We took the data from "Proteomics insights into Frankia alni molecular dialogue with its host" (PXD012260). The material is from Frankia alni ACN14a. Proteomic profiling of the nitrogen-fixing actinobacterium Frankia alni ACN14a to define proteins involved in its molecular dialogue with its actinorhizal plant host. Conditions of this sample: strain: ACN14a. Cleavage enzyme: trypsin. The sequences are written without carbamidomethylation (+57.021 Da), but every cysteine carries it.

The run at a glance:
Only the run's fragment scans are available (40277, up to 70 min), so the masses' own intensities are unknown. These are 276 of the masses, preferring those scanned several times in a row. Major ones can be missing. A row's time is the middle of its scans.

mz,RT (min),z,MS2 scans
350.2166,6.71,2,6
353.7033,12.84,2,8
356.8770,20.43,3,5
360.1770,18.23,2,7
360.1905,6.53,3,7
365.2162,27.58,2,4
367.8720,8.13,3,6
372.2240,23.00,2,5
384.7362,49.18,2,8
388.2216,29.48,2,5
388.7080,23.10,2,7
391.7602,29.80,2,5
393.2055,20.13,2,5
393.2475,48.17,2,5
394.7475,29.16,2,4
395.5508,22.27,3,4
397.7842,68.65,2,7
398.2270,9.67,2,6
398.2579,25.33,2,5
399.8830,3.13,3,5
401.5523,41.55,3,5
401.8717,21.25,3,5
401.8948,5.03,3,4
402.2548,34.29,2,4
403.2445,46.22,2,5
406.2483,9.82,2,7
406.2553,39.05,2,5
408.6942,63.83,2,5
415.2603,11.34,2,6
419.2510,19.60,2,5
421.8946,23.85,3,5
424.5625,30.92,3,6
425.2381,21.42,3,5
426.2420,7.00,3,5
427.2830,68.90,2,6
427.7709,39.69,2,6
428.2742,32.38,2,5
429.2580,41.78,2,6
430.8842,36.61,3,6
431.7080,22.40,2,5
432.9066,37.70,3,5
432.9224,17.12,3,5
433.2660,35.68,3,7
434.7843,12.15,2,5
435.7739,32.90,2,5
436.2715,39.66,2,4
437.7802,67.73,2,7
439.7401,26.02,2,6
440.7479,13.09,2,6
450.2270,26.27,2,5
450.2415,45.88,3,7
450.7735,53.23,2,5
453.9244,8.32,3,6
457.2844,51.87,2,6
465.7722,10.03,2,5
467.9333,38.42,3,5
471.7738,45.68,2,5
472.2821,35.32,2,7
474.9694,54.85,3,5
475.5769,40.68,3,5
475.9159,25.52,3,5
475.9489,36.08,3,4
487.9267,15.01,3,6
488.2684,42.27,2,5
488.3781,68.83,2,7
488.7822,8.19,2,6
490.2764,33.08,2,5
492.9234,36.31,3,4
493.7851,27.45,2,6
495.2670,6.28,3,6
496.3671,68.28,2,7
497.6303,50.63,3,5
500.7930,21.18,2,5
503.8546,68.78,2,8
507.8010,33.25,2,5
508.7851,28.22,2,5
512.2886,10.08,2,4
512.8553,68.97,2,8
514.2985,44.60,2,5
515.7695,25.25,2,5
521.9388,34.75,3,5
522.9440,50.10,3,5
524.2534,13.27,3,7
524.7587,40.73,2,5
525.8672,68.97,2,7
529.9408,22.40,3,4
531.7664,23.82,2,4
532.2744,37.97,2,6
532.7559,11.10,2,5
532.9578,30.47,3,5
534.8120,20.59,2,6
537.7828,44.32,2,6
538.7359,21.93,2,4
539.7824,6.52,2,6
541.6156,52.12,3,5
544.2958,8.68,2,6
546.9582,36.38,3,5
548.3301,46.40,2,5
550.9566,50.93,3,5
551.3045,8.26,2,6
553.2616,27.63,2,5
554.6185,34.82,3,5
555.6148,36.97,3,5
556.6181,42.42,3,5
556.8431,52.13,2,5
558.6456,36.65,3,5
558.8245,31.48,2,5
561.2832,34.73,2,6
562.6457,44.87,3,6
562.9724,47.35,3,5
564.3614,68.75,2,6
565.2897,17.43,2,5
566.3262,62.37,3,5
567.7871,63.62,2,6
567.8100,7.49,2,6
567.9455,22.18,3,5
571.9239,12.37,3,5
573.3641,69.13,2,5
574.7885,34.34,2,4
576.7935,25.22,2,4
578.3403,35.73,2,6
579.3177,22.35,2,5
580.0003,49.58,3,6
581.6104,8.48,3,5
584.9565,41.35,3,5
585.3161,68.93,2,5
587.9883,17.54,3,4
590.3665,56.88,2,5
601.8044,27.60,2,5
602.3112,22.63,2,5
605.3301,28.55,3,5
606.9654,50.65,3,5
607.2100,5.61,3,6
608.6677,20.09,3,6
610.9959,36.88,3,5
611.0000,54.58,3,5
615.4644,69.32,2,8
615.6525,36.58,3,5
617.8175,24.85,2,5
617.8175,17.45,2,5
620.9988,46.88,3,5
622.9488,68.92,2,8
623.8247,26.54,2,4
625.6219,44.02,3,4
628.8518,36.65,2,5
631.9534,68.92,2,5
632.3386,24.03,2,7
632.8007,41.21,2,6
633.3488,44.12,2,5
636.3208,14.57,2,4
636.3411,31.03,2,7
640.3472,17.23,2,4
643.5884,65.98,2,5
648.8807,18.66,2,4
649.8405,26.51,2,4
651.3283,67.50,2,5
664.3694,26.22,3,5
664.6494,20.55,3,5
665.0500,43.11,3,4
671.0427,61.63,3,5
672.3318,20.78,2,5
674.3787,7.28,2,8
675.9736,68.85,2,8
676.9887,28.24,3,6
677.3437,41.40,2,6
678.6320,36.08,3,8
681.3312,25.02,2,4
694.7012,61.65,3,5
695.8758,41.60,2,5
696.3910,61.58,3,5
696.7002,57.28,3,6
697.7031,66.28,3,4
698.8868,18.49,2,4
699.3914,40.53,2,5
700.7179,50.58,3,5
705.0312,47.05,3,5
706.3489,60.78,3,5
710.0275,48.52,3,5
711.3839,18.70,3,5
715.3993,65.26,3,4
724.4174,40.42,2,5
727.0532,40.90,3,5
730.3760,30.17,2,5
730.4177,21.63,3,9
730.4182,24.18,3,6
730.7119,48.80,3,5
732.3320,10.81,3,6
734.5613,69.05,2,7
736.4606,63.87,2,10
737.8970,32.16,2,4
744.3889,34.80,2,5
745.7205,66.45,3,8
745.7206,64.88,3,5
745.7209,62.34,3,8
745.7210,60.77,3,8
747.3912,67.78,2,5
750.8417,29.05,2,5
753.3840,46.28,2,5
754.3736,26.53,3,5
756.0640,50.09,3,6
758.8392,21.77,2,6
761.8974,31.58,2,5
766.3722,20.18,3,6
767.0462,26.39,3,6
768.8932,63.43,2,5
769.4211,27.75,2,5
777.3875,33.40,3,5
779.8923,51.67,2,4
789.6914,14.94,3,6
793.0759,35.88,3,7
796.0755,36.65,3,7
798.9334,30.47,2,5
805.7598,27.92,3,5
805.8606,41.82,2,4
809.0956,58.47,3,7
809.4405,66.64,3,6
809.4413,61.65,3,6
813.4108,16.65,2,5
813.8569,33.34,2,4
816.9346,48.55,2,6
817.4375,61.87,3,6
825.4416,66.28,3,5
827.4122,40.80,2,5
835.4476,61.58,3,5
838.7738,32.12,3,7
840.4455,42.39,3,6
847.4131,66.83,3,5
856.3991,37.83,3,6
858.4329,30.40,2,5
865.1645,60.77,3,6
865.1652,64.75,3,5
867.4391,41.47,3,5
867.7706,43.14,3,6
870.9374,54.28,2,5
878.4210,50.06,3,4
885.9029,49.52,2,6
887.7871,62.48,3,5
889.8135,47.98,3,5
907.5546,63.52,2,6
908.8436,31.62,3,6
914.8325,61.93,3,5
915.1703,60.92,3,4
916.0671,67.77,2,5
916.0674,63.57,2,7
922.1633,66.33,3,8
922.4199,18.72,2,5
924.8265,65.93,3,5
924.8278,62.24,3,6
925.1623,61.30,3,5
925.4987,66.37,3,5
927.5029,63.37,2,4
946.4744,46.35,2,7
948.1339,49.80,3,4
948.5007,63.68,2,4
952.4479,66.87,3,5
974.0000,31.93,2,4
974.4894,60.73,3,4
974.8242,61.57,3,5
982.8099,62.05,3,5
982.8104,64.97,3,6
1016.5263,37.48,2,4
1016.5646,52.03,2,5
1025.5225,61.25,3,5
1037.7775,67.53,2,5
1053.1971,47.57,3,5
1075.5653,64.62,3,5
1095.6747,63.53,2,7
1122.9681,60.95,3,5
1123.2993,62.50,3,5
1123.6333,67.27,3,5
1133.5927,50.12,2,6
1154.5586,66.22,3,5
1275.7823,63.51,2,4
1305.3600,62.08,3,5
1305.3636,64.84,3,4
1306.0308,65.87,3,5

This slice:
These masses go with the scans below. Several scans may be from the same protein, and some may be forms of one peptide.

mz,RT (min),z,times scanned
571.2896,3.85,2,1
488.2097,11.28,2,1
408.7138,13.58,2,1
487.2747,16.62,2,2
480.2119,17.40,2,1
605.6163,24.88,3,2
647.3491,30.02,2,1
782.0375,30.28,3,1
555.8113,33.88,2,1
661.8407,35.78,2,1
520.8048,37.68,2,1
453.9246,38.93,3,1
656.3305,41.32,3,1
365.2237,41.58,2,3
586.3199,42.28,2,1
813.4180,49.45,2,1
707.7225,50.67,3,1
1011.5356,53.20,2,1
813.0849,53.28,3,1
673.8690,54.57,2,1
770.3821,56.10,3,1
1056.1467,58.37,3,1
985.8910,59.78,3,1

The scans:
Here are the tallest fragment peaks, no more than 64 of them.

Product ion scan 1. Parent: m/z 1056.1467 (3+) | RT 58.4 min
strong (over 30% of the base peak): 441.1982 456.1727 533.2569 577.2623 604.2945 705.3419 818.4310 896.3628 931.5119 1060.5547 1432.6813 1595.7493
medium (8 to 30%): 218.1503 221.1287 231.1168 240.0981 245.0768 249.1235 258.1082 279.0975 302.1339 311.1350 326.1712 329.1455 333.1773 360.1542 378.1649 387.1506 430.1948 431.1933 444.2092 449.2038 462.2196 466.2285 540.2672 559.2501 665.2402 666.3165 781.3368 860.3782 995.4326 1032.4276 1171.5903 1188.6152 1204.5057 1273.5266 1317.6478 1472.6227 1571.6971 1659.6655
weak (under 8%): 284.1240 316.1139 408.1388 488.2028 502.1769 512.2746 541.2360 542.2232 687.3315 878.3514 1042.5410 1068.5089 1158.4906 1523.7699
Peptide call: FTEAQPDAGDPLDDVYDEQELLTAAEDAK
Match probability: 0.99
Peak identities:
218.1503,y2
333.1773,y3
462.2196,y4
533.2569,y5
604.2945,y6
705.3419,y7
818.4310,y8
931.5119,y9
1060.5547,y10
1188.6152,y11
1317.6478,y12
1432.6813,y13
1595.7493,y14
249.1235,b2
378.1649,b3
449.2038,b4
577.2623,b5
860.3782,b8
1032.4276,b10
1472.6227,b14
1571.6971,b15
444.2092,y4-H2O
687.3315,y7-H2O
1042.5410,y10-H2O
1171.5903,y11-NH3
360.1542,b3-H2O
431.1933,b4-H2O
559.2501,b5-H2O
221.1287,a2
240.0981,int(EQ-H2O)
245.0768,int(DE)
258.1082,int(EQ)
279.0975,int(YD)
284.1240,int(PDA)
302.1339,int(TEA)
311.1350,int(EAQ-H2O)
316.1139,int(AED)
326.1712,int(DPL)
329.1455,int(EAQ)
387.1506,int(EQE)
408.1388,int(YDE)
430.1948,int(TEAQ)
441.1982,int(DPLD)
456.1727,int(PDAGD)
502.1769,int(DEQE)
540.2672,int(PLDDV)

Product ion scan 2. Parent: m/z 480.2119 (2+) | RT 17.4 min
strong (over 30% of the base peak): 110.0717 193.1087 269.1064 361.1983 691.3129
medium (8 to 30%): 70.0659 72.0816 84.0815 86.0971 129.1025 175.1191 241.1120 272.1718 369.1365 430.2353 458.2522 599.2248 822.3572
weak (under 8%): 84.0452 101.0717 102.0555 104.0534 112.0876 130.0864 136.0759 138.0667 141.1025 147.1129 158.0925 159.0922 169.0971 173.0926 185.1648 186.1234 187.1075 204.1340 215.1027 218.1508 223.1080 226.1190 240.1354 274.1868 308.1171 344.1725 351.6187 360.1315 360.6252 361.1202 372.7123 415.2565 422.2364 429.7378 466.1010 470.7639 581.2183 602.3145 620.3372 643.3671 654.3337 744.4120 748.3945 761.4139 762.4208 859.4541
Peptide call: HMGASDWR
Match probability: 0.99
Peak identities:
175.1191,y1
361.1983,y2
691.3129,y6
822.3572,y7
269.1064,b2
599.2248,b6
158.0925,y1-NH3
344.1725,y2-NH3
308.1171,b3-H2O
581.2183,b6-H2O
241.1120,a2
104.0534,M immonium
110.0717,H immonium
112.0876,R-NH3 immonium
159.0922,W immonium

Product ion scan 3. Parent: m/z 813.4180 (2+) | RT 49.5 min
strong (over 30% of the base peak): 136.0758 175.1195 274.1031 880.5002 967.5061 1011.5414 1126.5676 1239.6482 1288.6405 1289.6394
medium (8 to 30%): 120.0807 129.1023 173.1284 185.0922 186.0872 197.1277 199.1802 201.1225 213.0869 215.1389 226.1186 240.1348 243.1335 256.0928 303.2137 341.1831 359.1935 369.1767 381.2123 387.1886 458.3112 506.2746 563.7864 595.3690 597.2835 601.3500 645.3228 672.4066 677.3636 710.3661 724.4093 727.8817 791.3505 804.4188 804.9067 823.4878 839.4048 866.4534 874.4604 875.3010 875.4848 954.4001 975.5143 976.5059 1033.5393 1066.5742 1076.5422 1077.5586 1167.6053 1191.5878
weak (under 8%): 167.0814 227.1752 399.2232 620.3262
Peptide call: EGSLIDMGVEHGIIR
Match probability: 0.99
Peak identities:
175.1195,y1
458.3112,y4
595.3690,y5
724.4093,y6
823.4878,y7
880.5002,y8
1011.5414,y9
506.2746,y9++
1126.5676,y10
563.7864,y10++
1239.6482,y11
620.3262,y11++
274.1031,b3
387.1886,b4
256.0928,b3-H2O
369.1767,b4-H2O
597.2835,b6-H2O
359.1935,a4
804.4188,prec-H2O++
804.9067,prec-NH3++
173.1284,int(SL-CO)
199.1802,int(LI-CO)
201.1225,int(SL)
227.1752,int(LI)

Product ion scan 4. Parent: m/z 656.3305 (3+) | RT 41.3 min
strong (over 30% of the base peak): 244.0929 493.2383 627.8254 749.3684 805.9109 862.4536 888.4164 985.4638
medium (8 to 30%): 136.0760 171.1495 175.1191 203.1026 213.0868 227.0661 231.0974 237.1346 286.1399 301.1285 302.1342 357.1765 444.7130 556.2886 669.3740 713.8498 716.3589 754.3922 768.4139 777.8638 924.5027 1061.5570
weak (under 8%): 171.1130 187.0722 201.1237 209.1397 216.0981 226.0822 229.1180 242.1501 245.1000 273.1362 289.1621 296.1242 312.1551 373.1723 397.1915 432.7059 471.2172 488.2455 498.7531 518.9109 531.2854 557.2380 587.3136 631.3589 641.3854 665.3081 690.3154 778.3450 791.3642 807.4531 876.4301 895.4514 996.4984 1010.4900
Peptide call: DQILAGDLRPGDEVPSER
Match probability: 0.99
Peak identities:
175.1191,y1
488.2455,y4
587.3136,y5
716.3589,y6
985.4638,y9
493.2383,y9++
627.8254,y11++
713.8498,y13++
749.3684,y14++
805.9109,y15++
862.4536,y16++
244.0929,b2
357.1765,b3
471.2172,y4-NH3
226.0822,b2-H2O
227.0661,b2-NH3
531.2854,b10-H2O++
216.0981,a2
201.1237,int(DL-CO)
229.1180,int(DL)
242.1501,int(QI)
286.1399,int(GDL)

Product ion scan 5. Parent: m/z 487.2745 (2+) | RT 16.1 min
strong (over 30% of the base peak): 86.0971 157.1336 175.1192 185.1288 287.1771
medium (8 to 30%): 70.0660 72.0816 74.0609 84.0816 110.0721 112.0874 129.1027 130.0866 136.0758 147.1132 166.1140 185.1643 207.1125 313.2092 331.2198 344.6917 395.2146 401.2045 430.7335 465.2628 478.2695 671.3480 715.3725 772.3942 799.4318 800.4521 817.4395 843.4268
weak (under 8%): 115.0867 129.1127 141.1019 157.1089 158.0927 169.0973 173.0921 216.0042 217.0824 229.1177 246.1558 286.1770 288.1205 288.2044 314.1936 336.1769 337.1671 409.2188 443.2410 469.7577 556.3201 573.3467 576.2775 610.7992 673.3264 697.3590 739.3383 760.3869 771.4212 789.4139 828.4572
Peptide call: LATDIERR
Match probability: 0.99
Peak identities:
175.1192,y1
331.2198,y2
573.3467,y4
287.1771,y4++
344.6917,y5++
395.2146,y6++
430.7335,y7++
185.1288,b2
286.1770,b3
401.2045,b4
799.4318,b7
157.1089,y1-H2O
158.0927,y1-NH3
313.2092,y2-H2O
314.1936,y2-NH3
443.2410,y3-NH3
556.3201,y4-NH3
671.3480,y5-NH3
336.1769,y5-NH3++
772.3942,y6-NH3
843.4268,y7-NH3
157.1336,a2
478.2695,prec-H2O++
173.0921,int(AT)
217.0824,int(TD)
229.1177,int(DI)
288.1205,int(ATD)
74.0609,T immonium
86.0971,L/I immonium
112.0874,R-NH3 immonium
129.1127,R immonium

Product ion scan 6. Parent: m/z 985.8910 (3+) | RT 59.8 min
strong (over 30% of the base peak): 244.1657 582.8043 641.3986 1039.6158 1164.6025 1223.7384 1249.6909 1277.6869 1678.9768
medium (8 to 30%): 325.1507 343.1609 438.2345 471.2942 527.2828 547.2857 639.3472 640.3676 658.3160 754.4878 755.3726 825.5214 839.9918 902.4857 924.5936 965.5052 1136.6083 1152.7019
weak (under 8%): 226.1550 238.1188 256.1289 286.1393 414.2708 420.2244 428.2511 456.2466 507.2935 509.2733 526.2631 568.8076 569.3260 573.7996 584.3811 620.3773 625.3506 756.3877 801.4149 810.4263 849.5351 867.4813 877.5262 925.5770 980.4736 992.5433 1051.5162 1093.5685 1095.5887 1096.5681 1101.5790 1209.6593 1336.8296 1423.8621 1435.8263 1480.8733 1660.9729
Peptide call: LGDDTRPPIQAIPTGSIALDVALGIGGLPK
Match probability: 0.99
Peak identities:
244.1657,y2
414.2708,y4
471.2942,y5
584.3811,y6
641.3986,y7
754.4878,y8
825.5214,y9
924.5936,y10
1039.6158,y11
1152.7019,y12
1223.7384,y13
1336.8296,y14
1423.8621,y15
1480.8733,y16
1678.9768,y18
839.9918,y18++
286.1393,b3
658.3160,b6
755.3726,b7
965.5052,b9
1093.5685,b10
547.2857,b10++
1164.6025,b11
582.8043,b11++
1277.6869,b12
639.3472,b12++
810.4263,b16++
902.4857,b18++
226.1550,y2-H2O
1660.9729,y18-H2O
573.7996,b11-H2O++
801.4149,b16-H2O++
1136.6083,a11
1249.6909,a12
238.1188,int(PTG-H2O)
256.1289,int(PTG)
343.1609,int(PTGS)
456.2466,int(PTGSI)
507.2935,int(PPIQA)
527.2828,int(PTGSIA)
620.3773,int(PPIQAI)

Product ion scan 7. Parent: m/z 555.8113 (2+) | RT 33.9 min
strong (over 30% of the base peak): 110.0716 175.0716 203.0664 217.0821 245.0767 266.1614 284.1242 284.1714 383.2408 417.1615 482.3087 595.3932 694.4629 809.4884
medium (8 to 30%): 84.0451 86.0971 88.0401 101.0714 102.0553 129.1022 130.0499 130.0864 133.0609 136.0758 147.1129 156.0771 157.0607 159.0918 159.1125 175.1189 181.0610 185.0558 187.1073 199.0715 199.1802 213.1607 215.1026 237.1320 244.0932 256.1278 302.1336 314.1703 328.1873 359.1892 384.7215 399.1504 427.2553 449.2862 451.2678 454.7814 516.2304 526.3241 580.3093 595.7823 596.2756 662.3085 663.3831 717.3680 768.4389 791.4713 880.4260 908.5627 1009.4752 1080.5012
Peptide call: DSVDVLVVHK
Match probability: 0.99
Peak identities:
147.1129,y1
284.1714,y2
383.2408,y3
482.3087,y4
595.3932,y5
694.4629,y6
809.4884,y7
908.5627,y8
454.7814,y8++
203.0664,b2
302.1336,b3
417.1615,b4
516.2304,b5
129.1022,y1-H2O
130.0864,y1-NH3
266.1614,y2-H2O
791.4713,y7-H2O
185.0558,b2-H2O
284.1242,b3-H2O
399.1504,b4-H2O
88.0401,a1
175.0716,a2
159.1125,int(SV-CO)
187.1073,int(SV)
213.1607,int(VL)
215.1026,int(VD)
314.1703,int(VDV)
328.1873,int(DVL)
427.2553,int(VDVL)
449.2862,int(LVVH)
86.0971,L/I immonium
110.0716,H immonium
Likely interfering peptide: DEVDQAEYHELYR, charge 3, m/z 556.25; its peaks: y1 175.1189, b2 245.0767, y3 451.2678, y4 580.3093, y5 717.3680, y6 880.4260, y7 1009.4752

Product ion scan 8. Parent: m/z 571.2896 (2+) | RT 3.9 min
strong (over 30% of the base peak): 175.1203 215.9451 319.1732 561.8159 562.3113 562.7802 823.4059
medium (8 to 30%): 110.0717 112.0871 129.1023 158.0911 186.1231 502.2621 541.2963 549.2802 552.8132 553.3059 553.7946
Peptide call: RITHAEDGSR
Match probability: 0.35
Peak identities:
175.1203,y1
319.1732,y3
823.4059,b7
158.0911,y1-NH3
562.3113,b5-NH3
562.7802,prec-NH3++
110.0717,H immonium
112.0871,R-NH3 immonium

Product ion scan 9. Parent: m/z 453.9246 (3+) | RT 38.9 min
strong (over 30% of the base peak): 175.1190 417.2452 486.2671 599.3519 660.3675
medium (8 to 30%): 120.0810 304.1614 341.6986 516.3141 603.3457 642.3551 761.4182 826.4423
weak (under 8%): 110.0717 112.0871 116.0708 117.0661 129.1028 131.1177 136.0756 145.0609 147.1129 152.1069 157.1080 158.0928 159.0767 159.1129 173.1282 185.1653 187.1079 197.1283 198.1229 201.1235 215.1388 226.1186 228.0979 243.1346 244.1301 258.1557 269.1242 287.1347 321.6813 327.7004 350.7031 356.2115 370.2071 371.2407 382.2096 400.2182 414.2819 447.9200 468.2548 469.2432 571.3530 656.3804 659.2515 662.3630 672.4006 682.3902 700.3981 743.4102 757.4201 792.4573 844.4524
Peptide call: RTLDLTGSVLER
Match probability: 0.99
Peak identities:
175.1190,y1
304.1614,y2
417.2452,y3
516.3141,y4
603.3457,y5
660.3675,y6
761.4182,y7
258.1557,b2
371.2407,b3
486.2671,b4
599.3519,b5
700.3981,b6
350.7031,b6++
757.4201,b7
844.4524,b8
157.1080,y1-H2O
158.0928,y1-NH3
287.1347,y2-NH3
400.2182,y3-NH3
642.3551,y6-H2O
321.6813,y6-H2O++
743.4102,y7-H2O
468.2548,b4-H2O
469.2432,b4-NH3
682.3902,b6-H2O
341.6986,b6-H2O++
370.2071,b7-H2O++
826.4423,b8-H2O
571.3530,a5
672.4006,a6
447.9200,prec-H2O+++
117.0661,int(GS-CO)
145.0609,int(GS)
159.0767,int(TG)
159.1129,int(SV-CO)
187.1079,int(SV)
197.1283,int(TL-H2O)
215.1388,int(TL)
226.1186,int(GSV-H2O)
243.1346,int(LE)
244.1301,int(GSV)
112.0871,R-NH3 immonium

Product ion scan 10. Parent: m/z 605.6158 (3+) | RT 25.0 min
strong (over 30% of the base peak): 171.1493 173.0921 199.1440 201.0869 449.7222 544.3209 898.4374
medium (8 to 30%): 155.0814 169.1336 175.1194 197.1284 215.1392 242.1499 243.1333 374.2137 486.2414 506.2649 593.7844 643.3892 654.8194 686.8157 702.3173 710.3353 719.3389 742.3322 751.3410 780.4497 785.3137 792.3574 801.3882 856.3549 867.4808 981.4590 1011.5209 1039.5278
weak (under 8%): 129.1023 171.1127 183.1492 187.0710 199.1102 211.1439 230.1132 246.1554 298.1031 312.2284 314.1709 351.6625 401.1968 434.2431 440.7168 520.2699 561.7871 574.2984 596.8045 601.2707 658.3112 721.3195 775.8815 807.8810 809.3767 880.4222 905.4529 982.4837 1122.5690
Peptide call: AEIEGEM[+15.9949]GDSHVGLQAR
Match probability: 0.99
Peak identities:
175.1194,y1
246.1554,y2
374.2137,y3
544.3209,y5
643.3892,y6
780.4497,y7
867.4808,y8
434.2431,y8++
1039.5278,y10
520.2699,y10++
593.7844,y11++
658.3112,y12++
686.8157,y13++
751.3410,y14++
807.8810,y15++
201.0869,b2
314.1709,b3
721.3195,b14++
1122.5690,y11-CH4SO
561.7871,y11-CH4SO++
654.8194,y13-CH4SO++
719.3389,y14-CH4SO++
742.3322,y14-H2O++
775.8815,y15-CH4SO++
173.0921,a2
Likely interfering peptide: VVLPVTDHSSR, charge 2, m/z 605.33; its peaks: b2 199.1440, b3 312.2284, y4 486.2414, y5 601.2707, y6 702.3173, y7 801.3882, y8 898.4374, y9 1011.5209

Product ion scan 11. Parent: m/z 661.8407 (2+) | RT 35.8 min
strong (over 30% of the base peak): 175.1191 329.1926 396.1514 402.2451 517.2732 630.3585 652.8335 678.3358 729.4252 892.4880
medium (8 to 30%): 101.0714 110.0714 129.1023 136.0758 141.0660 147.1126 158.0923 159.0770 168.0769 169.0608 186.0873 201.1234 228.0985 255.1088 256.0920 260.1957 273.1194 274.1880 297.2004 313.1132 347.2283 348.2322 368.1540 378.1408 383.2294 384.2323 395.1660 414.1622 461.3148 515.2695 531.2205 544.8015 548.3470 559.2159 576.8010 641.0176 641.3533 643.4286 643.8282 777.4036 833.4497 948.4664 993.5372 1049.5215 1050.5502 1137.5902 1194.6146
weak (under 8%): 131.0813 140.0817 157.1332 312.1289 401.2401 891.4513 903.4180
Peptide call: QGSGTYVLDQVR
Match probability: 0.99
Peak identities:
175.1191,y1
274.1880,y2
402.2451,y3
517.2732,y4
630.3585,y5
729.4252,y6
892.4880,y7
993.5372,y8
1050.5502,y9
1137.5902,y10
1194.6146,y11
186.0873,b2
273.1194,b3
384.2323,y3-H2O
168.0769,b2-H2O
169.0608,b2-NH3
255.1088,b3-H2O
256.0920,b3-NH3
312.1289,b4-H2O
313.1132,b4-NH3
414.1622,b5-NH3
903.4180,b9-H2O
101.0714,a1
158.0923,a2
652.8335,prec-H2O++
131.0813,int(GT-CO)
141.0660,int(GT-H2O)
159.0770,int(GT)
136.0758,Y immonium

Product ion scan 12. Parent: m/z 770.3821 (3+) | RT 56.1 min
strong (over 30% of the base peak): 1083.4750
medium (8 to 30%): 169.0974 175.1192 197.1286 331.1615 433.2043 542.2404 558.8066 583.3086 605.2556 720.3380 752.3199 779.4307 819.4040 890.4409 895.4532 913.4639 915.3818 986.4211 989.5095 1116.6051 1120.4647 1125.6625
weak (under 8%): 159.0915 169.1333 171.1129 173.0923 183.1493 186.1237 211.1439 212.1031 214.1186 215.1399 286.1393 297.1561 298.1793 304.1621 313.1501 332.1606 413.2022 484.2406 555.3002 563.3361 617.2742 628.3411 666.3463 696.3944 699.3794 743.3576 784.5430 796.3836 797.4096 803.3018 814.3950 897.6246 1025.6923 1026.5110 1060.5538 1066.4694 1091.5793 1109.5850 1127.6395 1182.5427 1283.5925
Peptide call: ATGTPVTDAVITVPAYFGDEER
Match probability: 0.99
Peak identities:
175.1192,y1
304.1621,y2
433.2043,y3
605.2556,y5
752.3199,y6
915.3818,y7
986.4211,y8
1083.4750,y9
542.2404,y9++
1182.5427,y10
1283.5925,y11
173.0923,b2
331.1615,b4
743.3576,b8
814.3950,b9
913.4639,b10
212.1031,b3-H2O
313.1501,b4-H2O
796.3836,b9-H2O
895.4532,b10-H2O
1109.5850,b12-H2O
169.0974,int(PA)
169.1333,int(PV-CO)
171.1129,int(AV)
197.1286,int(PV)
215.1399,int(IT)
286.1393,int(DAV)
332.1606,int(PAY)
413.2022,int(PVTD)
484.2406,int(PVTDA)
583.3086,int(PVTDAV)

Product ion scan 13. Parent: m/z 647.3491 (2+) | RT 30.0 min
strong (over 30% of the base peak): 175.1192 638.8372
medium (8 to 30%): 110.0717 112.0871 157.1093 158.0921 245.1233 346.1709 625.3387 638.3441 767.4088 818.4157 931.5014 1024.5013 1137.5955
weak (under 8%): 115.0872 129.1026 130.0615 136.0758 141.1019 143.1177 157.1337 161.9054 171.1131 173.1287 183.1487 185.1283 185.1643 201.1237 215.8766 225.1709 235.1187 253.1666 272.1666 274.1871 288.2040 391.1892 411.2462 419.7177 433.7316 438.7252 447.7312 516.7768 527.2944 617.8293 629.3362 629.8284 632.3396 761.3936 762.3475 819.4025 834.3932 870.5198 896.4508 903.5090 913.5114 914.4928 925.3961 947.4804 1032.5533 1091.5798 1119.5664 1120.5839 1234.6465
Peptide call: RLQESFGLTSR
Match probability: 0.99
Peak identities:
175.1192,y1
767.4088,y7
896.4508,y8
1024.5013,y9
1137.5955,y10
527.2944,b4
761.3936,b6
818.4157,b7
931.5014,b8
1032.5533,b9
516.7768,b9++
1119.5664,b10
157.1093,y1-H2O
158.0921,y1-NH3
245.1233,y2-NH3
346.1709,y3-NH3
253.1666,b2-NH3
903.5090,a8
1091.5798,a10
638.3441,prec-H2O++
638.8372,prec-NH3++
143.1177,int(GL-CO)
171.1131,int(GL)
112.0871,R-NH3 immonium

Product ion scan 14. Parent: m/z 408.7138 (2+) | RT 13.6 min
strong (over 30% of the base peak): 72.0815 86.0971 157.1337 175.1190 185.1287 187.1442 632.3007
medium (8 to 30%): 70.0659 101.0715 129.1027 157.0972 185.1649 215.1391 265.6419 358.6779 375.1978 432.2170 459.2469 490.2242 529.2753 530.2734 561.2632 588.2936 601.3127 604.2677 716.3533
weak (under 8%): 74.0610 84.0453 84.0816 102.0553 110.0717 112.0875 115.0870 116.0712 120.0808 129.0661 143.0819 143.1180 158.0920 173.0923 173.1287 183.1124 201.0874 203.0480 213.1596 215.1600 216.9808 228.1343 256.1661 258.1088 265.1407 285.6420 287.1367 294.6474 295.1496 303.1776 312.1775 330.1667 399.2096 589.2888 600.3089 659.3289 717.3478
Peptide call: ALAADAER
Match probability: 0.90
Peak identities:
175.1190,y1
375.1978,y3
490.2242,y4
561.2632,y5
632.3007,y6
185.1287,b2
256.1661,b3
158.0920,y1-NH3
287.1367,y2-NH3
157.1337,a2
258.1088,int(AAD)
84.0453,E-H2O immonium
86.0971,L/I immonium
102.0553,E immonium
112.0875,R-NH3 immonium
Likely interfering peptide: VGAEFHR, charge 2, m/z 408.21; its peaks: b2 157.0972, b3 228.1343, y2 312.1775, y3 459.2469, y4 588.2936, y5 659.3289, y6 716.3533

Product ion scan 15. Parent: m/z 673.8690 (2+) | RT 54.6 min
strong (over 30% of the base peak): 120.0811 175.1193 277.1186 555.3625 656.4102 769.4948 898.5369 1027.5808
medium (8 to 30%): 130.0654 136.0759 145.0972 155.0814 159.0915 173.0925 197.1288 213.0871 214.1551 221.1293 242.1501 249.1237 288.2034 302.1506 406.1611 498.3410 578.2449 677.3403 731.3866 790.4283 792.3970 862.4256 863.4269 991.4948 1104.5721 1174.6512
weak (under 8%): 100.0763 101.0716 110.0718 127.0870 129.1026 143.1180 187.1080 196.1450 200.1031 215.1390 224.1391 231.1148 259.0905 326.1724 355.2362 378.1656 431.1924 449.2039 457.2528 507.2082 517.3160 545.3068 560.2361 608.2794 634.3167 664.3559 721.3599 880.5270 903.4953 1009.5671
Peptide call: ATFEEITGPLLR
Match probability: 0.99
Peak identities:
175.1193,y1
288.2034,y2
498.3410,y4
555.3625,y5
656.4102,y6
769.4948,y7
898.5369,y8
1027.5808,y9
1174.6512,y10
173.0925,b2
449.2039,b4
578.2449,b5
880.5270,y8-H2O
1009.5671,y9-H2O
155.0814,b2-H2O
302.1506,b3-H2O
431.1924,b4-H2O
560.2361,b5-H2O
145.0972,a2
197.1288,int(IT-H2O)
215.1390,int(IT)
221.1293,int(TF-CO)
231.1148,int(TF-H2O)
249.1237,int(TF)
259.0905,int(EE)
277.1186,int(FE)
378.1656,int(TFE)
406.1611,int(FEE)
507.2082,int(TFEE)
120.0811,F immonium
Likely interfering peptide: HLADNGLAPDLILCSAALR, charge 3, m/z 674.03; its peaks: b6 608.2794, y6 677.3403, b7 721.3599, y7 790.4283, b8 792.3970

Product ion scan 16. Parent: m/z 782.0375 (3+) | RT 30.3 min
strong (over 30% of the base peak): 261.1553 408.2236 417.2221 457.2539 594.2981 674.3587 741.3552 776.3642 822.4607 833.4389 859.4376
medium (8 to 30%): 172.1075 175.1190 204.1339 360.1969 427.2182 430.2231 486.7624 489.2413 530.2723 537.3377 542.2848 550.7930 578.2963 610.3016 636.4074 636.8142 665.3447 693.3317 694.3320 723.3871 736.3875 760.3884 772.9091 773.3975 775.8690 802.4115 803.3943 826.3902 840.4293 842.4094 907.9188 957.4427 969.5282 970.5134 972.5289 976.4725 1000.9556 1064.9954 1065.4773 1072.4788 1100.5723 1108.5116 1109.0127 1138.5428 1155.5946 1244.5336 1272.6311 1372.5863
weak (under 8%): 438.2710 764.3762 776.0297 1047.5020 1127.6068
Peptide call: KSGAWYTYDGDQLGQGKENAR
Match probability: 0.99
Peak identities:
175.1190,y1
360.1969,y3
489.2413,y4
674.3587,y6
802.4115,y7
859.4376,y8
430.2231,y8++
972.5289,y9
486.7624,y9++
1100.5723,y10
550.7930,y10++
1272.6311,y12
636.8142,y12++
694.3320,y13++
775.8690,y14++
826.3902,y15++
907.9188,y16++
1000.9556,y17++
1064.9954,y19++
1108.5116,y20++
530.2723,b5
693.3317,b6
957.4427,b8
1072.4788,b9
1244.5336,b11
1372.5863,b12
842.4094,y8-NH3
542.2848,y10-NH3++
665.3447,a6
776.0297,prec-H2O+++
776.3642,prec-NH3+++
1109.0127,y20++ isotope

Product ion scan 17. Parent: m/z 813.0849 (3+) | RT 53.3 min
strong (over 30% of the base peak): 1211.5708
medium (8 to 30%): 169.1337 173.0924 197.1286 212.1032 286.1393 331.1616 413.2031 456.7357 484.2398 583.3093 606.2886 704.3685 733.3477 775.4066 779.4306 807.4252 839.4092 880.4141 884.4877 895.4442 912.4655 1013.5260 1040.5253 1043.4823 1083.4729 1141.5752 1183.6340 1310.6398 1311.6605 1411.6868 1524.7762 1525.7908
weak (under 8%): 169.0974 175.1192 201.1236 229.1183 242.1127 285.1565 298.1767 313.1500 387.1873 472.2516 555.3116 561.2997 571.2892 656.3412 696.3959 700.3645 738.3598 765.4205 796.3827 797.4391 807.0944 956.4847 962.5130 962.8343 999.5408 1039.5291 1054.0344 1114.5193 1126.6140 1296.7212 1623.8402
Compared with scan 12, this peptide measures about 128.11 Da heavier. The peaks in common include that scan's b2 and b4. Shifted by that mass: that scan's y3 to 561.2997 (y4 here), y5 to 733.3477 (y6 here), y6 to 880.4141 (y7 here), y7 to 1043.4823 (y8 here), y8 to 1114.5193 (y9 here).
Peptide call: ATGTPVTDAVITVPAYFGDEERK
Match probability: 0.90
Peak identities:
561.2997,y4
733.3477,y6
880.4141,y7
1043.4823,y8
1114.5193,y9
1211.5708,y10
606.2886,y10++
1310.6398,y11
1411.6868,y12
1524.7762,y13
1623.8402,y14
1054.0344,y19++
173.0924,b2
331.1616,b4
212.1032,b3-H2O
313.1500,b4-H2O
796.3827,b9-H2O
169.0974,int(PA)
169.1337,int(PV-CO)
197.1286,int(PV)
201.1236,int(VT)
286.1393,int(DAV)
298.1767,int(TPV)
387.1873,int(VTDA)
413.2031,int(PVTD)
484.2398,int(PVTDA)
583.3093,int(PVTDAV)
1525.7908,y13 isotope

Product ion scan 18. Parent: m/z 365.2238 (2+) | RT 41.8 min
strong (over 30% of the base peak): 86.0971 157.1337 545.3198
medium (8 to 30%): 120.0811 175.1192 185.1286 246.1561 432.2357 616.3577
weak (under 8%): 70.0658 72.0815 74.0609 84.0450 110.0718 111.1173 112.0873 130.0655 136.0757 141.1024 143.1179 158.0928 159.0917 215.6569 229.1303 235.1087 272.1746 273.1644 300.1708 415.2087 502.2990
Peptide call: not identified

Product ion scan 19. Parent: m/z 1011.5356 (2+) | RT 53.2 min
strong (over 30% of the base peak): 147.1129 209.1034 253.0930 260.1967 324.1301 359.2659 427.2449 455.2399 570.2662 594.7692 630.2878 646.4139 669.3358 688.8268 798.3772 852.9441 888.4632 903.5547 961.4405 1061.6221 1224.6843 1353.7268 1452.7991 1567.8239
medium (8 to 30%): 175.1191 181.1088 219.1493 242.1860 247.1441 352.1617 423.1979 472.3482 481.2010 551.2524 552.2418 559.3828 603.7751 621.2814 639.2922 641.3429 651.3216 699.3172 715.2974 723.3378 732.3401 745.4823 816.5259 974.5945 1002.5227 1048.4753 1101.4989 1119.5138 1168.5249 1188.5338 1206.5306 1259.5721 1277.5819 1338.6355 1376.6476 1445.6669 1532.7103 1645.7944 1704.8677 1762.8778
Peptide call: FVAHDVEYSASAVSSLVLK
Match probability: 0.99
Peak identities:
147.1129,y1
260.1967,y2
359.2659,y3
472.3482,y4
559.3828,y5
646.4139,y6
745.4823,y7
816.5259,y8
903.5547,y9
974.5945,y10
1061.6221,y11
1224.6843,y12
1353.7268,y13
1452.7991,y14
1567.8239,y15
1704.8677,y16
852.9441,y16++
888.4632,y17++
247.1441,b2
455.2399,b4
570.2662,b5
669.3358,b6
798.3772,b7
961.4405,b8
1048.4753,b9
1119.5138,b10
603.7751,b11++
1277.5819,b12
639.2922,b12++
1376.6476,b13
688.8268,b13++
732.3401,b14++
1762.8778,b17
242.1860,y2-H2O
651.3216,b6-H2O
1101.4989,b10-H2O
551.2524,b10-H2O++
1188.5338,b11-H2O
594.7692,b11-H2O++
1259.5721,b12-H2O
630.2878,b12-H2O++
1445.6669,b14-H2O
723.3378,b14-H2O++
1532.7103,b15-H2O
1645.7944,b16-H2O
219.1493,a2
427.2449,a4
641.3429,a6
1002.5227,prec-H2O++
181.1088,int(AH-CO)
209.1034,int(AH)
253.0930,int(HD)
324.1301,int(AHD)
352.1617,int(HDV)
423.1979,int(VAHD)
481.2010,int(HDVE)

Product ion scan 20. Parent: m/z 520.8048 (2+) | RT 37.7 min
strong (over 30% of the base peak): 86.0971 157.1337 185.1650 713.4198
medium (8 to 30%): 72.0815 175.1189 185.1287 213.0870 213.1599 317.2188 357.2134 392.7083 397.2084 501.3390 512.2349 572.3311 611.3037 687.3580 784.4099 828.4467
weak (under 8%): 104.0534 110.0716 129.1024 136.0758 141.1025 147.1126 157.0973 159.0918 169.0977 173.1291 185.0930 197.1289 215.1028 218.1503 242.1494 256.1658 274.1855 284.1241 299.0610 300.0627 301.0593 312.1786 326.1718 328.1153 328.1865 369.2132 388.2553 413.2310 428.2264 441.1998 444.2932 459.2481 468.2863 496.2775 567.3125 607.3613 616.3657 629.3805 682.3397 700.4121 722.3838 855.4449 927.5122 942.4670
Peptide call: LVDPDLAVAK
Match probability: 0.99
Peak identities:
147.1126,y1
218.1503,y2
317.2188,y3
388.2553,y4
501.3390,y5
616.3657,y6
713.4198,y7
357.2134,y7++
828.4467,y8
927.5122,y9
213.1599,b2
328.1865,b3
129.1024,y1-H2O
185.1650,a2
157.1337,int(LA-CO)
185.0930,int(DP-CO)
185.1287,int(LA)
213.0870,int(DP)
215.1028,int(VD)
242.1494,int(AVA)
326.1718,int(PDL)
328.1153,int(DPD)
397.2084,int(PDLA)
441.1998,int(DPDL)
496.2775,int(PDLAV)
567.3125,int(PDLAVA)
72.0815,V immonium
86.0971,L/I immonium

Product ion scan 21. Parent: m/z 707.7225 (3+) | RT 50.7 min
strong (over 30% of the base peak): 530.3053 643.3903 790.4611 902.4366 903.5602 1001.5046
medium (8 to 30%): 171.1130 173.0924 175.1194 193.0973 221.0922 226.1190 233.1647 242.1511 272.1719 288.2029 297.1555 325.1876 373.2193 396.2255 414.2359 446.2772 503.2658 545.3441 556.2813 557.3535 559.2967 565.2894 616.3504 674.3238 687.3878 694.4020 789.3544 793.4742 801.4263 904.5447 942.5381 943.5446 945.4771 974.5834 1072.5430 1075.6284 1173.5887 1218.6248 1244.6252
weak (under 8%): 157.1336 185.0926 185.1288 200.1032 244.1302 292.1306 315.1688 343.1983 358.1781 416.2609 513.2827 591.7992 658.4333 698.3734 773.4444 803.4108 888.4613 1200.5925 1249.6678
Peptide call: KMTAALANSGTTAIFINQLR
Match probability: 0.99
Peak identities:
175.1194,y1
288.2029,y2
416.2609,y3
530.3053,y4
643.3903,y5
790.4611,y6
974.5834,y8
1075.6284,y9
503.2658,b5
616.3504,b6
687.3878,b7
801.4263,b8
888.4613,b9
945.4771,b10
1218.6248,b13
513.2827,y4-NH3
565.2894,b12-H2O++
226.1190,int(TAA-H2O)
244.1302,int(TAA)

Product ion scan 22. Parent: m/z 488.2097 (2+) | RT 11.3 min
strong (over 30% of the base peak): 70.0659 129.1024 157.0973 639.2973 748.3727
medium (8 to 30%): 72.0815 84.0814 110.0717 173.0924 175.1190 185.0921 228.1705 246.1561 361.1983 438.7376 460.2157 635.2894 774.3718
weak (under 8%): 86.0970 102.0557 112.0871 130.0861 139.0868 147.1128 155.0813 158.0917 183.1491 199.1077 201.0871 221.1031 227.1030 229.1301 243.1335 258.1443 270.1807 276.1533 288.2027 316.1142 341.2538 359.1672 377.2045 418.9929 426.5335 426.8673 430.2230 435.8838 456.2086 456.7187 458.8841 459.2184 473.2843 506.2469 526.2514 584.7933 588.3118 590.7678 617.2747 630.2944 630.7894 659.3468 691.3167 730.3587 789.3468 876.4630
Relative to scan 2, this peptide measures about 16.00 Da heavier. The peaks in common include scan 2's y1, y2 and y6.
Peptide call: HM[+15.9949]GASDWR
Match probability: 0.90
Peak identities:
175.1190,y1
361.1983,y2
691.3167,y6
158.0917,y1-NH3
617.2747,y5-NH3
221.1031,b2-CH4SO
456.2086,prec-CH4SO++
110.0717,H immonium
112.0871,R-NH3 immonium
Likely interfering peptide: VKIEETEK, charge 2, m/z 488.27; its peaks: y1 147.1128, b2 228.1705, y2 276.1533, b3 341.2538, y3 377.2045, y4 506.2469, y5 635.2894, y6 748.3727, y7 876.4630

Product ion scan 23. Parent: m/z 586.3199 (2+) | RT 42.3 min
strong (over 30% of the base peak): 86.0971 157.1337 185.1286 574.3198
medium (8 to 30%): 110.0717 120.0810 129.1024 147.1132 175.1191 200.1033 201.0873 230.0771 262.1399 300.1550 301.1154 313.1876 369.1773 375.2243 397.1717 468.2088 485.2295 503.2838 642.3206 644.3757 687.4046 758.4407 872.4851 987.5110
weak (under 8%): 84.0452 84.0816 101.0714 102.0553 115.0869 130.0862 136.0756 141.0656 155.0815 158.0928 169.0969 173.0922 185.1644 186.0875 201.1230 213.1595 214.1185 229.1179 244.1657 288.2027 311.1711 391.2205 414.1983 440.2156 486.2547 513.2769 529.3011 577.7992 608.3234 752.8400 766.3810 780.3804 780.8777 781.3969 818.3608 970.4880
Peptide call: ALDNALAQIDK
Match probability: 0.99
Peak identities:
147.1132,y1
262.1399,y2
375.2243,y3
503.2838,y4
574.3198,y5
687.4046,y6
758.4407,y7
872.4851,y8
987.5110,y9
185.1286,b2
300.1550,b3
414.1983,b4
129.1024,y1-H2O
130.0862,y1-NH3
486.2547,y4-NH3
970.4880,y9-NH3
397.1717,b4-NH3
468.2088,b5-NH3
157.1337,a2
158.0928,int(NA-CO)
186.0875,int(NA)
200.1033,int(AQ)
201.1230,int(LD-CO)
229.1179,int(LD)
230.0771,int(DN)
301.1154,int(DNA)
313.1876,int(LAQ)
84.0452,Q-NH3 immonium
84.0816,K-NH3 immonium
86.0971,L/I immonium
101.0714,Q immonium

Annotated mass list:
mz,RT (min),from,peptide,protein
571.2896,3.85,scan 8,RITHAEDGSR (only a guess),"Transcriptional regulator (GntR-family) (Q0RPZ8), if the peptide is right"
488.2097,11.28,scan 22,HM[+15.9949]GASDWR,Uncharacterized protein (Q0RDF1)
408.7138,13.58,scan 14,ALAADAER,Uncharacterized protein (Q0RDF1)
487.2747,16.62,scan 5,LATDIERR,Transcriptional regulator (GntR-family) (Q0RPZ8)
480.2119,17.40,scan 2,HMGASDWR,Uncharacterized protein (Q0RDF1)
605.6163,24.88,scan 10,AEIEGEM[+15.9949]GDSHVGLQAR,recA
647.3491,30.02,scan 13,RLQESFGLTSR,Uncharacterized protein (Q0RDF1)
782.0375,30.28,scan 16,KSGAWYTYDGDQLGQGKENAR,recA
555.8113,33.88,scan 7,DSVDVLVVHK,Uncharacterized protein (Q0RDF1)
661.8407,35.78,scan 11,QGSGTYVLDQVR,Transcriptional regulator (GntR-family) (Q0RPZ8)
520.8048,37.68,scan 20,LVDPDLAVAK,Uncharacterized protein (Q0RDF1)
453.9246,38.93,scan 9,RTLDLTGSVLER,Uncharacterized protein (Q0RDF1)
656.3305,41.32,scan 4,DQILAGDLRPGDEVPSER,Transcriptional regulator (GntR-family) (Q0RPZ8)
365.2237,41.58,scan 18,no label,-
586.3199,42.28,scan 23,ALDNALAQIDK,recA
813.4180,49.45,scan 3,EGSLIDMGVEHGIIR,recA
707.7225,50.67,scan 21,KMTAALANSGTTAIFINQLR,recA
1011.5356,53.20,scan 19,FVAHDVEYSASAVSSLVLK,Uncharacterized protein (Q0RDF1)
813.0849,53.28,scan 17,ATGTPVTDAVITVPAYFGDEERK,Uncharacterized protein (Q0RDF1)
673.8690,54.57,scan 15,ATFEEITGPLLR,Uncharacterized protein (Q0RDF1)
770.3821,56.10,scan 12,ATGTPVTDAVITVPAYFGDEER,Uncharacterized protein (Q0RDF1)
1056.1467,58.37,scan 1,FTEAQPDAGDPLDDVYDEQELLTAAEDAK,Uncharacterized protein (Q0RDF1)
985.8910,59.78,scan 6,LGDDTRPPIQAIPTGSIALDVALGIGGLPK,recA

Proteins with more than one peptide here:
- Scans 1, 2, 7, 9, 12, 13, 14, 15, 17, 19, 20 and 22: 11 peptides of Uncharacterized protein (FRAAL5893, Q0RDF1). These scans cover residues 74-131, 220-248, 255-264, 275-298 and 325-345 of its 551 residues.
- Scans 3, 6, 10, 16, 21 and 23: 6 peptides of Protein RecA (recA, Q0RDW5). These scans cover residues 10-20, 30-59, 154-170, 178-197 and 272-307 of its 346 residues.
- Scans 4, 5 and 11: 3 peptides of Transcriptional regulator (GntR-family) (FRAAL1728, Q0RPZ8). These scans cover residues 72-89, 119-130 and 247-254 of its 302 residues. Scan 8 may belong here too.